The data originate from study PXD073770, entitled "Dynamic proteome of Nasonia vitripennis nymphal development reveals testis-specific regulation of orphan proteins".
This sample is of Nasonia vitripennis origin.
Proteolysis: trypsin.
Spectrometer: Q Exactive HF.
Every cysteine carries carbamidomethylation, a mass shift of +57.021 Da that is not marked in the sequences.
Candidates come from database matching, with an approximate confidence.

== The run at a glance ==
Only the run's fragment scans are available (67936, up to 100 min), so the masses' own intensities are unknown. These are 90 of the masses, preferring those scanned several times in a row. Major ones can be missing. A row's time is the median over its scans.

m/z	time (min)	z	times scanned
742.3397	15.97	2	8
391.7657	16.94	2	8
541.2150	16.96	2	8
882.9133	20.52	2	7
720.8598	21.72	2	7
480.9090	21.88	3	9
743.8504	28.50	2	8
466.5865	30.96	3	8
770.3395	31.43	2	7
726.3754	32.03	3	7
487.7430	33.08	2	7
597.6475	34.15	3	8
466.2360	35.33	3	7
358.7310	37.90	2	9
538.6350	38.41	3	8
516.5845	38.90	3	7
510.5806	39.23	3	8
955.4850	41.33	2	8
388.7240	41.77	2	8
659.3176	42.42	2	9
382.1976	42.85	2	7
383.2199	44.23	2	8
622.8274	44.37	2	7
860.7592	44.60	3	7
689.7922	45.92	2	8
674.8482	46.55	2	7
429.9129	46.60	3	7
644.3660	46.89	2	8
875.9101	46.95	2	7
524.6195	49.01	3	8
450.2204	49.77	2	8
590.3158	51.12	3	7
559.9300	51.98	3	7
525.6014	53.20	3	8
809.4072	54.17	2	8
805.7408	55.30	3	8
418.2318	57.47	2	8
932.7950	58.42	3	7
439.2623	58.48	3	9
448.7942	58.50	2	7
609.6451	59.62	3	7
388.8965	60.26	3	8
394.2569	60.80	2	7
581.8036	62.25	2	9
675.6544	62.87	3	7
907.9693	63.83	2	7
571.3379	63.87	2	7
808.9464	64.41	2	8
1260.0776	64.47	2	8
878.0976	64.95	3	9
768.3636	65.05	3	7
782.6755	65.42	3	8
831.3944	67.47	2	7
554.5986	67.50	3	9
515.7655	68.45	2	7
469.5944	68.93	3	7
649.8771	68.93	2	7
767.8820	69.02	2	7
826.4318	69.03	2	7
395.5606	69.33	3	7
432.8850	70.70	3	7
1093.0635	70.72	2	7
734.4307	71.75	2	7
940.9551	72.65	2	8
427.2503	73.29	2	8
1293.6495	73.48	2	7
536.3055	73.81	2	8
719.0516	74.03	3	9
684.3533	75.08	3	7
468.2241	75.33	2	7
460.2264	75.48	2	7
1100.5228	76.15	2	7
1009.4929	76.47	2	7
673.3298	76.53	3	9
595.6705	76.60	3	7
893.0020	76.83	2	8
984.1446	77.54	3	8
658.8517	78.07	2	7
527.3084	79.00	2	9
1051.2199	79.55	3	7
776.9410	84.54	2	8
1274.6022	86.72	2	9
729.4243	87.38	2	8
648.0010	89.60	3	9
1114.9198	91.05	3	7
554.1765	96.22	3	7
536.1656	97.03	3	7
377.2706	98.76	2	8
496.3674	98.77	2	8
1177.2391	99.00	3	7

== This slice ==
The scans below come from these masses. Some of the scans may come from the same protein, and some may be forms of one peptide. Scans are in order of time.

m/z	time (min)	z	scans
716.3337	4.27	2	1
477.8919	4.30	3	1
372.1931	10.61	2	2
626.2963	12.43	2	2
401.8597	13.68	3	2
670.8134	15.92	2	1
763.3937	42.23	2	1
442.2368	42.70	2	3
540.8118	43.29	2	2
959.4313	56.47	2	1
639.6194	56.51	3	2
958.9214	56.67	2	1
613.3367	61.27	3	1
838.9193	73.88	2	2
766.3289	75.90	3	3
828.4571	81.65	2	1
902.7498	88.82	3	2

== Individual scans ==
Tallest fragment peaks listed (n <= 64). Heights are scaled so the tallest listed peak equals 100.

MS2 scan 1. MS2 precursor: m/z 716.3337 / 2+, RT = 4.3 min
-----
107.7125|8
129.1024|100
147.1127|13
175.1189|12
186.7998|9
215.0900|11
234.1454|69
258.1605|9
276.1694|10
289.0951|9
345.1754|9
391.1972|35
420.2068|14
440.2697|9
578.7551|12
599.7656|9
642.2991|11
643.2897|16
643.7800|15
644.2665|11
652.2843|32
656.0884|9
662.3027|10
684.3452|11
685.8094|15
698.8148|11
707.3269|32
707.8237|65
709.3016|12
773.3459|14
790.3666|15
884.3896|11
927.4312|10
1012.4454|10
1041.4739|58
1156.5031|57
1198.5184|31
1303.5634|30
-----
Likeliest peptide: KFDGGHQNQGESK
Estimated confidence: 0.99
Could also be: nothing close
Peak labels:
  147.1127 y1
  234.1454 y2
  420.2068 y4
  662.3027 y6
  790.3666 y7
  927.4312 y8
  1041.4739 y10
  1156.5031 y11
  578.7551 y11++
  1303.5634 y12
  652.2843 y12++
  276.1694 b2
  391.1972 b3
  642.2991 b6
  884.3896 b8
  1012.4454 b9
  1198.5184 b11
  599.7656 b11++
  643.2897 b12++
  129.1024 y1-H2O
  345.1754 y3-H2O
  773.3459 y7-NH3
  643.7800 y12-NH3++
  258.1605 b2-H2O
  707.3269 precursor-H2O++
  707.8237 precursor-NH3++

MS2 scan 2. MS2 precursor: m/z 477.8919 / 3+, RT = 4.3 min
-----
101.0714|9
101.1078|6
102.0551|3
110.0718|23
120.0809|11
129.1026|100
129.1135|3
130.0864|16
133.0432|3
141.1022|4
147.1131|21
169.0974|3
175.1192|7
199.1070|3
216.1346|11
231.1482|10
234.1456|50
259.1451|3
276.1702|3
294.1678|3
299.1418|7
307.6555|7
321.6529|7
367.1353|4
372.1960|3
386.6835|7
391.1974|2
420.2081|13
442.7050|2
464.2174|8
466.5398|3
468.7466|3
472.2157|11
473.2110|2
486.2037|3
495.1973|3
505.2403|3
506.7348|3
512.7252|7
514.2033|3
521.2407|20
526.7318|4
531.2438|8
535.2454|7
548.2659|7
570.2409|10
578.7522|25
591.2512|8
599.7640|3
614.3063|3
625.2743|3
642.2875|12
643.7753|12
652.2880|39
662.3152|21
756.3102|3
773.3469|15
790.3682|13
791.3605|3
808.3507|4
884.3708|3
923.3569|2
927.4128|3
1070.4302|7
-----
Same neutral mass as scan 1, in a different charge state and at about the same time. Shared peaks include that scan's b11++, y1, y2, y4, y6, y7, y11++ and y12++.
Likeliest peptide: KFDGGHQNQGESK
Estimated confidence: 0.99
Could also be: nothing close
Peak labels:
  147.1131 y1
  234.1456 y2
  420.2081 y4
  548.2659 y5
  662.3152 y6
  790.3682 y7
  464.2174 y8++
  521.2407 y10++
  578.7522 y11++
  652.2880 y12++
  276.1702 b2
  391.1974 b3
  505.2403 b5
  321.6529 b6++
  442.7050 b8++
  506.7348 b9++
  535.2454 b10++
  599.7640 b11++
  129.1026 y1-H2O
  130.0864 y1-NH3
  216.1346 y2-H2O
  531.2438 y5-NH3
  773.3469 y7-NH3
  386.6835 y7-H2O++
  512.7252 y10-NH3++
  570.2409 y11-NH3++
  643.7753 y12-NH3++
  259.1451 b2-NH3
  625.2743 b6-NH3
  526.7318 b10-NH3++
  591.2512 b11-NH3++
  101.1078 a1
  472.2157 precursor-NH3+++
  367.1353 internal DGGH
  101.0714 immonium Q
  102.0551 immonium E
  110.0718 immonium H
  120.0809 immonium F

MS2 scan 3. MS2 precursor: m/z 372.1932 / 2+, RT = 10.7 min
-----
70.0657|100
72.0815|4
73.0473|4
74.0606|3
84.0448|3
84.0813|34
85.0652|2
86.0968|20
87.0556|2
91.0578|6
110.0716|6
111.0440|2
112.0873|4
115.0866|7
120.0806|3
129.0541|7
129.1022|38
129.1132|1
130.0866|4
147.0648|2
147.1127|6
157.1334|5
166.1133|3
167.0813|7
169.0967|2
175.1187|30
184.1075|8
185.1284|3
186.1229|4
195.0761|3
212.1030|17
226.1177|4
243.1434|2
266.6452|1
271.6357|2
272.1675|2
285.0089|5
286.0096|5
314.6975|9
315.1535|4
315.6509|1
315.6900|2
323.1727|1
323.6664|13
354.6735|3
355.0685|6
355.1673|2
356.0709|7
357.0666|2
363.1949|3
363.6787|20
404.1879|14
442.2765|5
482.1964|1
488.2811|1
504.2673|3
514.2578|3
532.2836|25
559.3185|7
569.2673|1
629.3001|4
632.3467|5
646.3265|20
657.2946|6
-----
Likeliest peptide: not identified

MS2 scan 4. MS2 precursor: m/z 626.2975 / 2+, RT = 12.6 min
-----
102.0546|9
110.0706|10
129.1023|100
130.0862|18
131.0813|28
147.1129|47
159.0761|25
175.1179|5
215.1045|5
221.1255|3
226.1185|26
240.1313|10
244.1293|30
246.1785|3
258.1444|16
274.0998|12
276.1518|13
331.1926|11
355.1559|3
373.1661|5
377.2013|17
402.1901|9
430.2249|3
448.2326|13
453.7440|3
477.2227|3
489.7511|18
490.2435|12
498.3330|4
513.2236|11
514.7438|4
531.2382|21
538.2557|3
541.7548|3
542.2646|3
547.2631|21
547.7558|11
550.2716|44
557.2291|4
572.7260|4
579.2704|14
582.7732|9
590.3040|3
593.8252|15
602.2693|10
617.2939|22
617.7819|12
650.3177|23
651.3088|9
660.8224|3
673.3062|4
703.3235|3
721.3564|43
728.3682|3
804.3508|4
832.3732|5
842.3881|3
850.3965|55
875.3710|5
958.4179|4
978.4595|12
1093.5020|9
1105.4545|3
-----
Likeliest peptide: no reliable match

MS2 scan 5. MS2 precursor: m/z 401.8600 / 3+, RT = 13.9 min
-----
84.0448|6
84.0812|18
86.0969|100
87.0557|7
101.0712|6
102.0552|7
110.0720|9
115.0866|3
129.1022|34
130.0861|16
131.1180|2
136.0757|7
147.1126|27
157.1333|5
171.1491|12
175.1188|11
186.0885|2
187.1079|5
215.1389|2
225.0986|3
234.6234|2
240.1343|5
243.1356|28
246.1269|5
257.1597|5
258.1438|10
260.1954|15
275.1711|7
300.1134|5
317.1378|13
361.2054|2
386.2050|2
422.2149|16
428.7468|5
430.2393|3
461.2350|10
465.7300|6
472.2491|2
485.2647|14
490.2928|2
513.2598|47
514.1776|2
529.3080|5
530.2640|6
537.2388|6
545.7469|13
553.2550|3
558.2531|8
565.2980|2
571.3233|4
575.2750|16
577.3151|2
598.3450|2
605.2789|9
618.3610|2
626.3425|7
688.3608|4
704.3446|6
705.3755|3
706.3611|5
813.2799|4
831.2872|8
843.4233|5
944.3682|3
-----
Likeliest peptide: ICSHESTELK
Estimated confidence: 0.99
Could also be: nothing close
Peak labels:
  147.1126 y1
  260.1954 y2
  490.2928 y4
  577.3151 y5
  706.3611 y6
  843.4233 y7
  422.2149 y7++
  465.7300 y8++
  545.7469 y9++
  944.3682 b8
  129.1022 y1-H2O
  130.0861 y1-NH3
  688.3608 y6-H2O
  537.2388 y9-NH3++
  246.1269 a2
  84.0448 immonium E-H2O
  84.0812 immonium K-NH3
  86.0969 immonium L/I
  102.0552 immonium E
  110.0720 immonium H
Likely also present: CRPVLNGEQK, charge 3, m/z 400.88; its peaks: y2 275.1711, b2 317.1378, y4 461.2350, b4 513.2598, y5 575.2750, b5 626.3425

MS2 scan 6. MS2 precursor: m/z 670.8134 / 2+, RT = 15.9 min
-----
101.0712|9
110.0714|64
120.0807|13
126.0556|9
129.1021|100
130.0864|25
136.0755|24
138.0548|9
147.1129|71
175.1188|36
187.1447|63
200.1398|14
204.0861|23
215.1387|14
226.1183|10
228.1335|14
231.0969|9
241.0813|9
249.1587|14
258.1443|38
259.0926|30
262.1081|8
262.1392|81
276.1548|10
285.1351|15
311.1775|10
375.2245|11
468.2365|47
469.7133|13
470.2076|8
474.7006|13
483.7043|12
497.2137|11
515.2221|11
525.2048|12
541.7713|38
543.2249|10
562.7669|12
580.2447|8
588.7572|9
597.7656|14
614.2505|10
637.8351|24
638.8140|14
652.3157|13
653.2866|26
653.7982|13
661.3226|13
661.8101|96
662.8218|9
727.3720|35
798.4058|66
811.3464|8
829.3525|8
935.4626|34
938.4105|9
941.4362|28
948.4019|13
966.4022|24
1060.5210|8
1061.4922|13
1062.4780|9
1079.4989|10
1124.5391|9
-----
Likeliest peptide: EEFHATNHIDK
Estimated confidence: 0.99
Could also be: nothing close
Peak labels:
  147.1129 y1
  262.1392 y2
  375.2245 y3
  727.3720 y6
  798.4058 y7
  935.4626 y8
  468.2365 y8++
  541.7713 y9++
  259.0926 b2
  543.2249 b4
  614.2505 b5
  829.3525 b7
  966.4022 b8
  483.7043 b8++
  1079.4989 b9
  597.7656 b10++
  129.1021 y1-H2O
  130.0864 y1-NH3
  241.0813 b2-H2O
  525.2048 b4-H2O
  811.3464 b7-H2O
  948.4019 b8-H2O
  474.7006 b8-H2O++
  1061.4922 b9-H2O
  1062.4780 b9-NH3
  588.7572 b10-H2O++
  231.0969 a2
  515.2221 a4
  938.4105 a8
  661.8101 precursor-H2O++
  285.1351 internal FH
  110.0714 immonium H
  120.0807 immonium F

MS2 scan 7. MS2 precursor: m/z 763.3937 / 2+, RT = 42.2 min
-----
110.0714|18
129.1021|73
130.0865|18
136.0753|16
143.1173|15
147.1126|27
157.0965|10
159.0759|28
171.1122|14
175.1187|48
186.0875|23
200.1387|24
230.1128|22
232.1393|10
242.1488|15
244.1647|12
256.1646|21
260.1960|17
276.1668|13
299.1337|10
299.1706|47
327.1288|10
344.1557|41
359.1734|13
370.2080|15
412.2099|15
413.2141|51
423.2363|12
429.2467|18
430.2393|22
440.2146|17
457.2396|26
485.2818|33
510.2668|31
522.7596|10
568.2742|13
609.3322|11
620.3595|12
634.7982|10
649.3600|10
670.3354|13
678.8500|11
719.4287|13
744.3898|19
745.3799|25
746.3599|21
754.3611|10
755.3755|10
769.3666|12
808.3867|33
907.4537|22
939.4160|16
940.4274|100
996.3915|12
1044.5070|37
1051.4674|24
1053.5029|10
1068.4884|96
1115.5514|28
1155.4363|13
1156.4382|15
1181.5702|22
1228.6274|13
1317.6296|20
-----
Likeliest peptide: unassigned
Part of the spectrum fits: GIQLAHVGECTTLK, charge 2, m/z 763.90; its peaks: y1 147.1126, b2 171.1122, y2 260.1960, b3 299.1706, y7 808.3867, y8 907.4537, y10 1115.5514, y11 1228.6274

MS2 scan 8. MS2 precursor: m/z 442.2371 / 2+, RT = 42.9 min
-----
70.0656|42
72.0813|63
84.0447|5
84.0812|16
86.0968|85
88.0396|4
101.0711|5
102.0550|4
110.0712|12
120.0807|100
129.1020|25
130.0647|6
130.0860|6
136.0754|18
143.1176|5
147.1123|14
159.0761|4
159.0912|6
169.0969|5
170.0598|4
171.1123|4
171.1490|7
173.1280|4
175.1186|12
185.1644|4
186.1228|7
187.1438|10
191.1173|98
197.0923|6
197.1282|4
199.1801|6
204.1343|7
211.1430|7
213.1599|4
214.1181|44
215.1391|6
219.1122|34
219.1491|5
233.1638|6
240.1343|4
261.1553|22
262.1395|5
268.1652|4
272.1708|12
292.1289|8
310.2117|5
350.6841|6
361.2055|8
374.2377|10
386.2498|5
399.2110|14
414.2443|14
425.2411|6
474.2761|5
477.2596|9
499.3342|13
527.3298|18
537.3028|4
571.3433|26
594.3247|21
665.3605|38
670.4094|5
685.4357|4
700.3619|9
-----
Likeliest peptide: AFAGYLGGK
Estimated confidence: 0.99
Could also be: nothing close
Peak labels:
  147.1123 y1
  204.1343 y2
  261.1553 y3
  374.2377 y4
  537.3028 y5
  594.3247 y6
  665.3605 y7
  219.1122 b2
  129.1020 y1-H2O
  130.0860 y1-NH3
  186.1228 y2-H2O
  191.1173 a2
  143.1176 internal LG-CO
  171.1123 internal LG
  292.1289 internal AGY
  84.0812 immonium K-NH3
  86.0968 immonium L/I
  120.0807 immonium F
  136.0754 immonium Y

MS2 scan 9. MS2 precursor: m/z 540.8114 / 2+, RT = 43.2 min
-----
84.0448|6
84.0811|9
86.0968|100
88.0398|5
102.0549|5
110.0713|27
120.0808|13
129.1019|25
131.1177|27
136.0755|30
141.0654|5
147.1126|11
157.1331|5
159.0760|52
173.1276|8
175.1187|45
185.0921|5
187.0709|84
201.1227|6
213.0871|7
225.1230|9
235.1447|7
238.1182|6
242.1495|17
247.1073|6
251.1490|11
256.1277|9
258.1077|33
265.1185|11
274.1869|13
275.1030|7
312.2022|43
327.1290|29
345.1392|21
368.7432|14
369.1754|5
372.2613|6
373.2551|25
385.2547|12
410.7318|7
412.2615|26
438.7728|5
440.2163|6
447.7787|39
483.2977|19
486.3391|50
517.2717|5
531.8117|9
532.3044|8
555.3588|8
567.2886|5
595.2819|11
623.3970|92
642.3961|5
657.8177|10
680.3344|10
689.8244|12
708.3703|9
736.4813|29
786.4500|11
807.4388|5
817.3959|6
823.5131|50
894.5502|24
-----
Likeliest peptide: DAASLHLVVR
Estimated confidence: 0.99
Could also be: nothing close
Peak labels:
  175.1187 y1
  274.1869 y2
  373.2551 y3
  486.3391 y4
  623.3970 y5
  312.2022 y5++
  736.4813 y6
  368.7432 y6++
  823.5131 y7
  412.2615 y7++
  894.5502 y8
  447.7787 y8++
  483.2977 y9++
  187.0709 b2
  258.1077 b3
  345.1392 b4
  595.2819 b6
  708.3703 b7
  807.4388 b8
  438.7728 y8-H2O++
  327.1290 b4-H2O
  440.2163 b5-H2O
  88.0398 a1
  159.0760 a2
  567.2886 a6
  173.1276 internal SL-CO
  201.1227 internal SL
  251.1490 internal LH
  86.0968 immonium L/I
  110.0713 immonium H

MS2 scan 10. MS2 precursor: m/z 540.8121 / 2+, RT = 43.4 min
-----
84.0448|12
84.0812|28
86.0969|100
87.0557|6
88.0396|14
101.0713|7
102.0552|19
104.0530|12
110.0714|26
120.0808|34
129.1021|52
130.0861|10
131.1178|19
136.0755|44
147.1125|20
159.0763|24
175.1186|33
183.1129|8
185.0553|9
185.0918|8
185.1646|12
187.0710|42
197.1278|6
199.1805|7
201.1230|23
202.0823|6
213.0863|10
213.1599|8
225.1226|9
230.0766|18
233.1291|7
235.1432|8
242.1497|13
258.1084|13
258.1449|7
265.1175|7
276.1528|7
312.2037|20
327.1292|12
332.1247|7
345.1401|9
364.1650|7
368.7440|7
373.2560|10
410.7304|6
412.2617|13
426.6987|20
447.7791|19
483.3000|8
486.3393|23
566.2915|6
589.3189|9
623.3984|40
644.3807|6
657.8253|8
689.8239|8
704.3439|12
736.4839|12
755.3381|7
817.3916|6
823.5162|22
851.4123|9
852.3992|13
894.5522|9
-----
The same precursor as scan 9 and at about the same time. The peaks in common include that scan's y5++, y6, y6++, y7, y7++, y8, y8++ and y9++.
Likeliest peptide: DAASLHLVVR
Estimated confidence: 0.99
Could also be: nothing close
Peak labels:
  175.1186 y1
  373.2560 y3
  486.3393 y4
  623.3984 y5
  312.2037 y5++
  736.4839 y6
  368.7440 y6++
  823.5162 y7
  412.2617 y7++
  894.5522 y8
  447.7791 y8++
  483.3000 y9++
  187.0710 b2
  258.1084 b3
  345.1401 b4
  327.1292 b4-H2O
  88.0396 a1
  159.0763 a2
  183.1129 internal SL-H2O
  185.1646 internal LV-CO
  201.1230 internal SL
  213.1599 internal LV
  86.0969 immonium L/I
  110.0714 immonium H

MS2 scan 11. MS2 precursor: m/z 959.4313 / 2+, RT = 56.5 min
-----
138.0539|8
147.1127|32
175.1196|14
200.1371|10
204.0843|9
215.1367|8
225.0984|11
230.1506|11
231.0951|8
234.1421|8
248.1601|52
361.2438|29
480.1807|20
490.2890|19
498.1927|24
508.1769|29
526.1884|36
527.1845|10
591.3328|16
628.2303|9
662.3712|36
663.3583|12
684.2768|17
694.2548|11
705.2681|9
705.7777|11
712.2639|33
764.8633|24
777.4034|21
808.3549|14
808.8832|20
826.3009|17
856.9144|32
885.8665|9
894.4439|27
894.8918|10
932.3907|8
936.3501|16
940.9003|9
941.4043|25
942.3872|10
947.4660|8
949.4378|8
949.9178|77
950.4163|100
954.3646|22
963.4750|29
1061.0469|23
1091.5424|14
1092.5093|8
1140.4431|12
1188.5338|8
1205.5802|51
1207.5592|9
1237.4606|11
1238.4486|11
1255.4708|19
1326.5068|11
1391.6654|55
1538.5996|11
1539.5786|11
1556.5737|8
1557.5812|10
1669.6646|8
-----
Likeliest peptide: EGDSHWNQWDATELTK picked at isotope +1
Estimated confidence: 0.99
Could also be: nothing close
Peak labels:
  147.1127 y1
  248.1601 y2
  361.2438 y3
  490.2890 y4
  591.3328 y5
  662.3712 y6
  777.4034 y7
  963.4750 y8
  1091.5424 y9
  1205.5802 y10
  1391.6654 y11
  764.8633 y12++
  526.1884 b5
  712.2639 b6
  826.3009 b7
  954.3646 b8
  1140.4431 b9
  1255.4708 b10
  628.2303 b10++
  1326.5068 b11
  1669.6646 b14
  885.8665 b15++
  230.1506 y2-H2O
  1188.5338 y10-NH3
  508.1769 b5-H2O
  694.2548 b6-H2O
  936.3501 b8-H2O
  1237.4606 b10-H2O
  1238.4486 b10-NH3
  705.2681 b12-H2O++
  705.7777 b12-NH3++
  1538.5996 b13-H2O
  1539.5786 b13-NH3
  498.1927 a5
  949.9178 precursor-H2O++
  950.4163 precursor-NH3++
  215.1367 internal LT
  225.0984 internal SH
  231.0951 internal TE

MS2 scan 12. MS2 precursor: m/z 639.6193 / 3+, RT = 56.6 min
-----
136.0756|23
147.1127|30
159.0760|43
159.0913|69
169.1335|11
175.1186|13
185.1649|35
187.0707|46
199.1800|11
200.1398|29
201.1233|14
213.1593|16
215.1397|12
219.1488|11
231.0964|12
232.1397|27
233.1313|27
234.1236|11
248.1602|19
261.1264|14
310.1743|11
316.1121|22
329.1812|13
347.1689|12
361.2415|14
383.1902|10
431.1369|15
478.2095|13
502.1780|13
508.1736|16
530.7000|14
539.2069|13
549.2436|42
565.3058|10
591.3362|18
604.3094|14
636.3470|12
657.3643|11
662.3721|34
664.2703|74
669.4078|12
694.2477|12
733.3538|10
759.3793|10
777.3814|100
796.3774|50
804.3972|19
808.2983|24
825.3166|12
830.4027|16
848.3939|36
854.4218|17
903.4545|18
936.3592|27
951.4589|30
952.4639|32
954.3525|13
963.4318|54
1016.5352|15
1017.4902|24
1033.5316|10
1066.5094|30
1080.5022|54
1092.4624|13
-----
Likeliest peptide: EGDSHWNQWDATELTK
Estimated confidence: 0.90
Could also be: nothing close
Peak labels:
  147.1127 y1
  248.1602 y2
  361.2415 y3
  591.3362 y5
  662.3721 y6
  187.0707 b2
  759.3793 y7-H2O
  508.1736 b5-H2O
  694.2477 b6-H2O
  808.2983 b7-H2O
  936.3592 b8-H2O
  159.0760 a2
  159.0913 immonium W
Likely also present: DAEDALDAMDGR, charge 2, m/z 639.77; its peaks: y1 175.1186, y2 232.1397, b3 316.1121, y3 347.1689, b4 431.1369, y4 478.2095, b5 502.1780, y5 549.2436, y6 664.2703, y8 848.3939, y10 1092.4624

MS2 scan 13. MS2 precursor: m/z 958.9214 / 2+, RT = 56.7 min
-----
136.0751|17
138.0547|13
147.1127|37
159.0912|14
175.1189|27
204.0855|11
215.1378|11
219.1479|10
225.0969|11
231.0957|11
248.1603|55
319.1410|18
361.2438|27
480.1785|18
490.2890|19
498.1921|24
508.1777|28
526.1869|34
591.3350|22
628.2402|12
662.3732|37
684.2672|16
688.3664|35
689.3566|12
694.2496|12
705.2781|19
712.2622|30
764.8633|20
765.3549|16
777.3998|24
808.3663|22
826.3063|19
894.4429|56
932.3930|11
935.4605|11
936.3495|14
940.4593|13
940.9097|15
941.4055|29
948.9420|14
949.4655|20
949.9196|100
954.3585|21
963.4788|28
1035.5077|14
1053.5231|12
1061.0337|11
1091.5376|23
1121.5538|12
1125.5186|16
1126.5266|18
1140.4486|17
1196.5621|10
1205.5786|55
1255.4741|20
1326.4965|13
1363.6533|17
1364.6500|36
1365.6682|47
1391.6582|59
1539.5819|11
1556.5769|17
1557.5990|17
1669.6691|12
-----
The same neutral mass as scan 12, in a different charge state and at about the same time. Recurring here: that scan's y1, y2, y3, y5 and y6.
Likeliest peptide: EGDSHWNQWDATELTK
Estimated confidence: 0.99
Could also be: nothing close
Peak labels:
  147.1127 y1
  248.1603 y2
  361.2438 y3
  490.2890 y4
  591.3350 y5
  662.3732 y6
  777.3998 y7
  963.4788 y8
  1091.5376 y9
  1205.5786 y10
  1391.6582 y11
  764.8633 y12++
  526.1869 b5
  712.2622 b6
  826.3063 b7
  954.3585 b8
  1140.4486 b9
  1255.4741 b10
  628.2402 b10++
  1326.4965 b11
  1669.6691 b14
  508.1777 b5-H2O
  694.2496 b6-H2O
  936.3495 b8-H2O
  705.2781 b12-H2O++
  1539.5819 b13-NH3
  498.1921 a5
  949.9196 precursor-H2O++
  215.1378 internal LT
  225.0969 internal SH
  231.0957 internal TE
  159.0912 immonium W

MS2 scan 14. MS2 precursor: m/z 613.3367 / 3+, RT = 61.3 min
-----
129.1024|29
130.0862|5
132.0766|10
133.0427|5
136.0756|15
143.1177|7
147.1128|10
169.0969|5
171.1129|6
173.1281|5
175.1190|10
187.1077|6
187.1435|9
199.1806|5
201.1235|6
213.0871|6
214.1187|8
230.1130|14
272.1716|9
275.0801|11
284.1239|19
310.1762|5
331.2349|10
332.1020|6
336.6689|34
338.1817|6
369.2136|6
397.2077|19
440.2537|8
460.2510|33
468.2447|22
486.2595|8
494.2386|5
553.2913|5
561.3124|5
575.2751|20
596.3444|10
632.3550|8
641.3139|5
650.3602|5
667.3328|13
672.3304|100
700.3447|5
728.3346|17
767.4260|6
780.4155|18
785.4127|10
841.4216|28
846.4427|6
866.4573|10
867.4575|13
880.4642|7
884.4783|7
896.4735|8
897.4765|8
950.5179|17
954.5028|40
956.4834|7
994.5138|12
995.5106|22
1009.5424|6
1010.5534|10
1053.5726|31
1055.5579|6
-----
Likeliest peptide: YAAEHGVILVIPDTSPR
Estimated confidence: 0.90
Could also be: nothing close
Peak labels:
  175.1190 y1
  272.1716 y2
  460.2510 y4
  575.2751 y5
  672.3304 y6
  336.6689 y6++
  785.4127 y7
  884.4783 y8
  728.3346 b7
  841.4216 b8
  954.5028 b9
  1053.5726 b10
  632.3550 b12++
  867.4575 y8-NH3
  700.3447 a7
  213.0871 internal PD
  136.0756 immonium Y

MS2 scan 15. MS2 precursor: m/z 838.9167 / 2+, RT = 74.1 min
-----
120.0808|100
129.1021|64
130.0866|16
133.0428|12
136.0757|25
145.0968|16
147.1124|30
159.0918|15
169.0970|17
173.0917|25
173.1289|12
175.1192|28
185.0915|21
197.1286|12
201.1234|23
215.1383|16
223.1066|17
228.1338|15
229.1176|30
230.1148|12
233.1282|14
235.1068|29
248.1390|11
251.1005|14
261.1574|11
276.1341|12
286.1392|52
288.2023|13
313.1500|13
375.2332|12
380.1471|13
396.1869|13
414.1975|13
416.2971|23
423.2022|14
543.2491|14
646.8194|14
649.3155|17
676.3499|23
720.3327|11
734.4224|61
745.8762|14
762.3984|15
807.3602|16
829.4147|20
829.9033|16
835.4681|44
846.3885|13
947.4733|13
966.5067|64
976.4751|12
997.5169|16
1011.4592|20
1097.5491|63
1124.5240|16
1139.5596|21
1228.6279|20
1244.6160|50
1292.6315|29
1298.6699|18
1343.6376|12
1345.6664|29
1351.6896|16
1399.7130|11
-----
Likeliest peptide: unidentified

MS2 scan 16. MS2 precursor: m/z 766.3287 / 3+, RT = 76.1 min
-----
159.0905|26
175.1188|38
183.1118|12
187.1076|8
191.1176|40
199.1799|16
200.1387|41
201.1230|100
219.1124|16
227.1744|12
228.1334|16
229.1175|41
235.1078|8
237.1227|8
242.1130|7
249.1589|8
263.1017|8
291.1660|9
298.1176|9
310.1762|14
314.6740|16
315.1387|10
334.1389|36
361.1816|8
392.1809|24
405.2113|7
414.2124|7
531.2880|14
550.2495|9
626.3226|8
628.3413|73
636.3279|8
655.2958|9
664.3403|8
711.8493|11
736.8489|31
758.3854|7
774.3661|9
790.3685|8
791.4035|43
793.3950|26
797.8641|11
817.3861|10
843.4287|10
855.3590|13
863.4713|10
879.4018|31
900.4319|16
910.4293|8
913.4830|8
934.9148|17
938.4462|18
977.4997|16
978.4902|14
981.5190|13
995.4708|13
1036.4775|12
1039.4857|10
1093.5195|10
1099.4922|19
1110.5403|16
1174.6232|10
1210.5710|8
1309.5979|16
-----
Likeliest peptide: unassigned

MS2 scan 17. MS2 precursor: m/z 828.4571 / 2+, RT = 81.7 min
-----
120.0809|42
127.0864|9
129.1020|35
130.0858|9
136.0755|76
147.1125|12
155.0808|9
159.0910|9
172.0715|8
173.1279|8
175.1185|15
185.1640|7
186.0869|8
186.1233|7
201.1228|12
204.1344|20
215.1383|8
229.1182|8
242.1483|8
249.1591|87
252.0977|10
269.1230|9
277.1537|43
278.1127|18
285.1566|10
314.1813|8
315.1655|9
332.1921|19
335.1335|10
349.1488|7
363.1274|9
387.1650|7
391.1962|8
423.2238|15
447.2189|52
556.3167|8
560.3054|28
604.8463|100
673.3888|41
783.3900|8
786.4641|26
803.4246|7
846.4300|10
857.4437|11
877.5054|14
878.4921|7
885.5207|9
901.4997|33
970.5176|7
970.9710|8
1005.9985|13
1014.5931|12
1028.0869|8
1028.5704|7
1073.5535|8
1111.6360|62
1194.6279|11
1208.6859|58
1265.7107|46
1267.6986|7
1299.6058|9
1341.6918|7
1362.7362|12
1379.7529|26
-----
Likeliest peptide: IYNGPPLDILIDQGK
Estimated confidence: 0.99
Could also be: nothing close
Peak labels:
  147.1125 y1
  204.1344 y2
  332.1921 y3
  447.2189 y4
  560.3054 y5
  673.3888 y6
  786.4641 y7
  901.4997 y8
  1014.5931 y9
  1111.6360 y10
  556.3167 y10++
  1208.6859 y11
  604.8463 y11++
  1265.7107 y12
  1379.7529 y13
  277.1537 b2
  391.1962 b3
  129.1020 y1-H2O
  130.0858 y1-NH3
  186.1233 y2-H2O
  314.1813 y3-H2O
  315.1655 y3-NH3
  1362.7362 y13-NH3
  249.1591 a2
  127.0864 internal GP-CO
  155.0808 internal GP
  172.0715 internal NG
  186.0869 internal QG
  201.1228 internal LD-CO
  229.1182 internal LD
  269.1230 internal NGP
  278.1127 internal YN
  335.1335 internal YNG
  423.2238 internal PPLD
  136.0755 immonium Y

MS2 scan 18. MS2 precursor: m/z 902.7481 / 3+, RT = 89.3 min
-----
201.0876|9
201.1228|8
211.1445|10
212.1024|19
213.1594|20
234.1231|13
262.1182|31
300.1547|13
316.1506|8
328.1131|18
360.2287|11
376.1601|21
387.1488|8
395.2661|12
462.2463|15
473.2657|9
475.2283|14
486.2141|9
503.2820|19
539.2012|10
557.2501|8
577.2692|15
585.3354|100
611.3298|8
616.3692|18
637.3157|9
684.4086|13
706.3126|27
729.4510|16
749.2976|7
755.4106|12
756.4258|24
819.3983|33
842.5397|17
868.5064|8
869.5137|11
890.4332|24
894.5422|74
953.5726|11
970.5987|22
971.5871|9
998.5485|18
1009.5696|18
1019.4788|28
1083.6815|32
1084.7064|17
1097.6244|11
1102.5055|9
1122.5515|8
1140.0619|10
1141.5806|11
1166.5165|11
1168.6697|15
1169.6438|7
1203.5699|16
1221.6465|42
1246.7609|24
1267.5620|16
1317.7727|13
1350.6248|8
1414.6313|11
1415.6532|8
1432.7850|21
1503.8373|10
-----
Likeliest peptide: no confident match
Part of the spectrum fits: VLLSICSLLCDPNPDDPLVPEIAR, charge 3, m/z 902.80; its peaks: b2 213.1594, y5 585.3354, y6 684.4086, y8 894.5422, y9 1009.5696, y11 1221.6465

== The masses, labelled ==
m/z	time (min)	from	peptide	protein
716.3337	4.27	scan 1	KFDGGHQNQGESK	RRM domain-containing protein (A0A7M7Q8D2)
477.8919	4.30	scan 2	KFDGGHQNQGESK	RRM domain-containing protein (A0A7M7Q8D2)
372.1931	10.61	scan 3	no label	-
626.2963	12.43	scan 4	no label	-
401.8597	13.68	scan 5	ICSHESTELK	S-formylglutathione hydrolase (A0A7M7Q0H1)
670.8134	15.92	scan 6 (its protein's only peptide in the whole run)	EEFHATNHIDK	Uncharacterized protein (A0A7M7QWW9) (rests on one peptide)
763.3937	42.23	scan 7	no label	-
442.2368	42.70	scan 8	AFAGYLGGK	S-formylglutathione hydrolase (A0A7M7Q0H1)
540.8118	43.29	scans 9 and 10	DAASLHLVVR	S-formylglutathione hydrolase (A0A7M7Q0H1)
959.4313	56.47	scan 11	EGDSHWNQWDATELTK picked at isotope +1	S-formylglutathione hydrolase (A0A7M7Q0H1)
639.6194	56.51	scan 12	EGDSHWNQWDATELTK	S-formylglutathione hydrolase (A0A7M7Q0H1)
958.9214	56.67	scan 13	EGDSHWNQWDATELTK	S-formylglutathione hydrolase (A0A7M7Q0H1)
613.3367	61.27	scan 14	YAAEHGVILVIPDTSPR	S-formylglutathione hydrolase (A0A7M7Q0H1)
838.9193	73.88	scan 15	no label	-
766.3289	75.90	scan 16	no label	-
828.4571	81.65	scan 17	IYNGPPLDILIDQGK	S-formylglutathione hydrolase (A0A7M7Q0H1)
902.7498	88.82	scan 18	no label	-

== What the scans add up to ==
- Scans 5, 8, 9, 10, 11, 12, 13, 14 and 17: 6 peptides of S-formylglutathione hydrolase (A0A7M7Q0H1). These scans cover residues 19-28, 71-87, 188-227 and 247-256 of its 285 residues.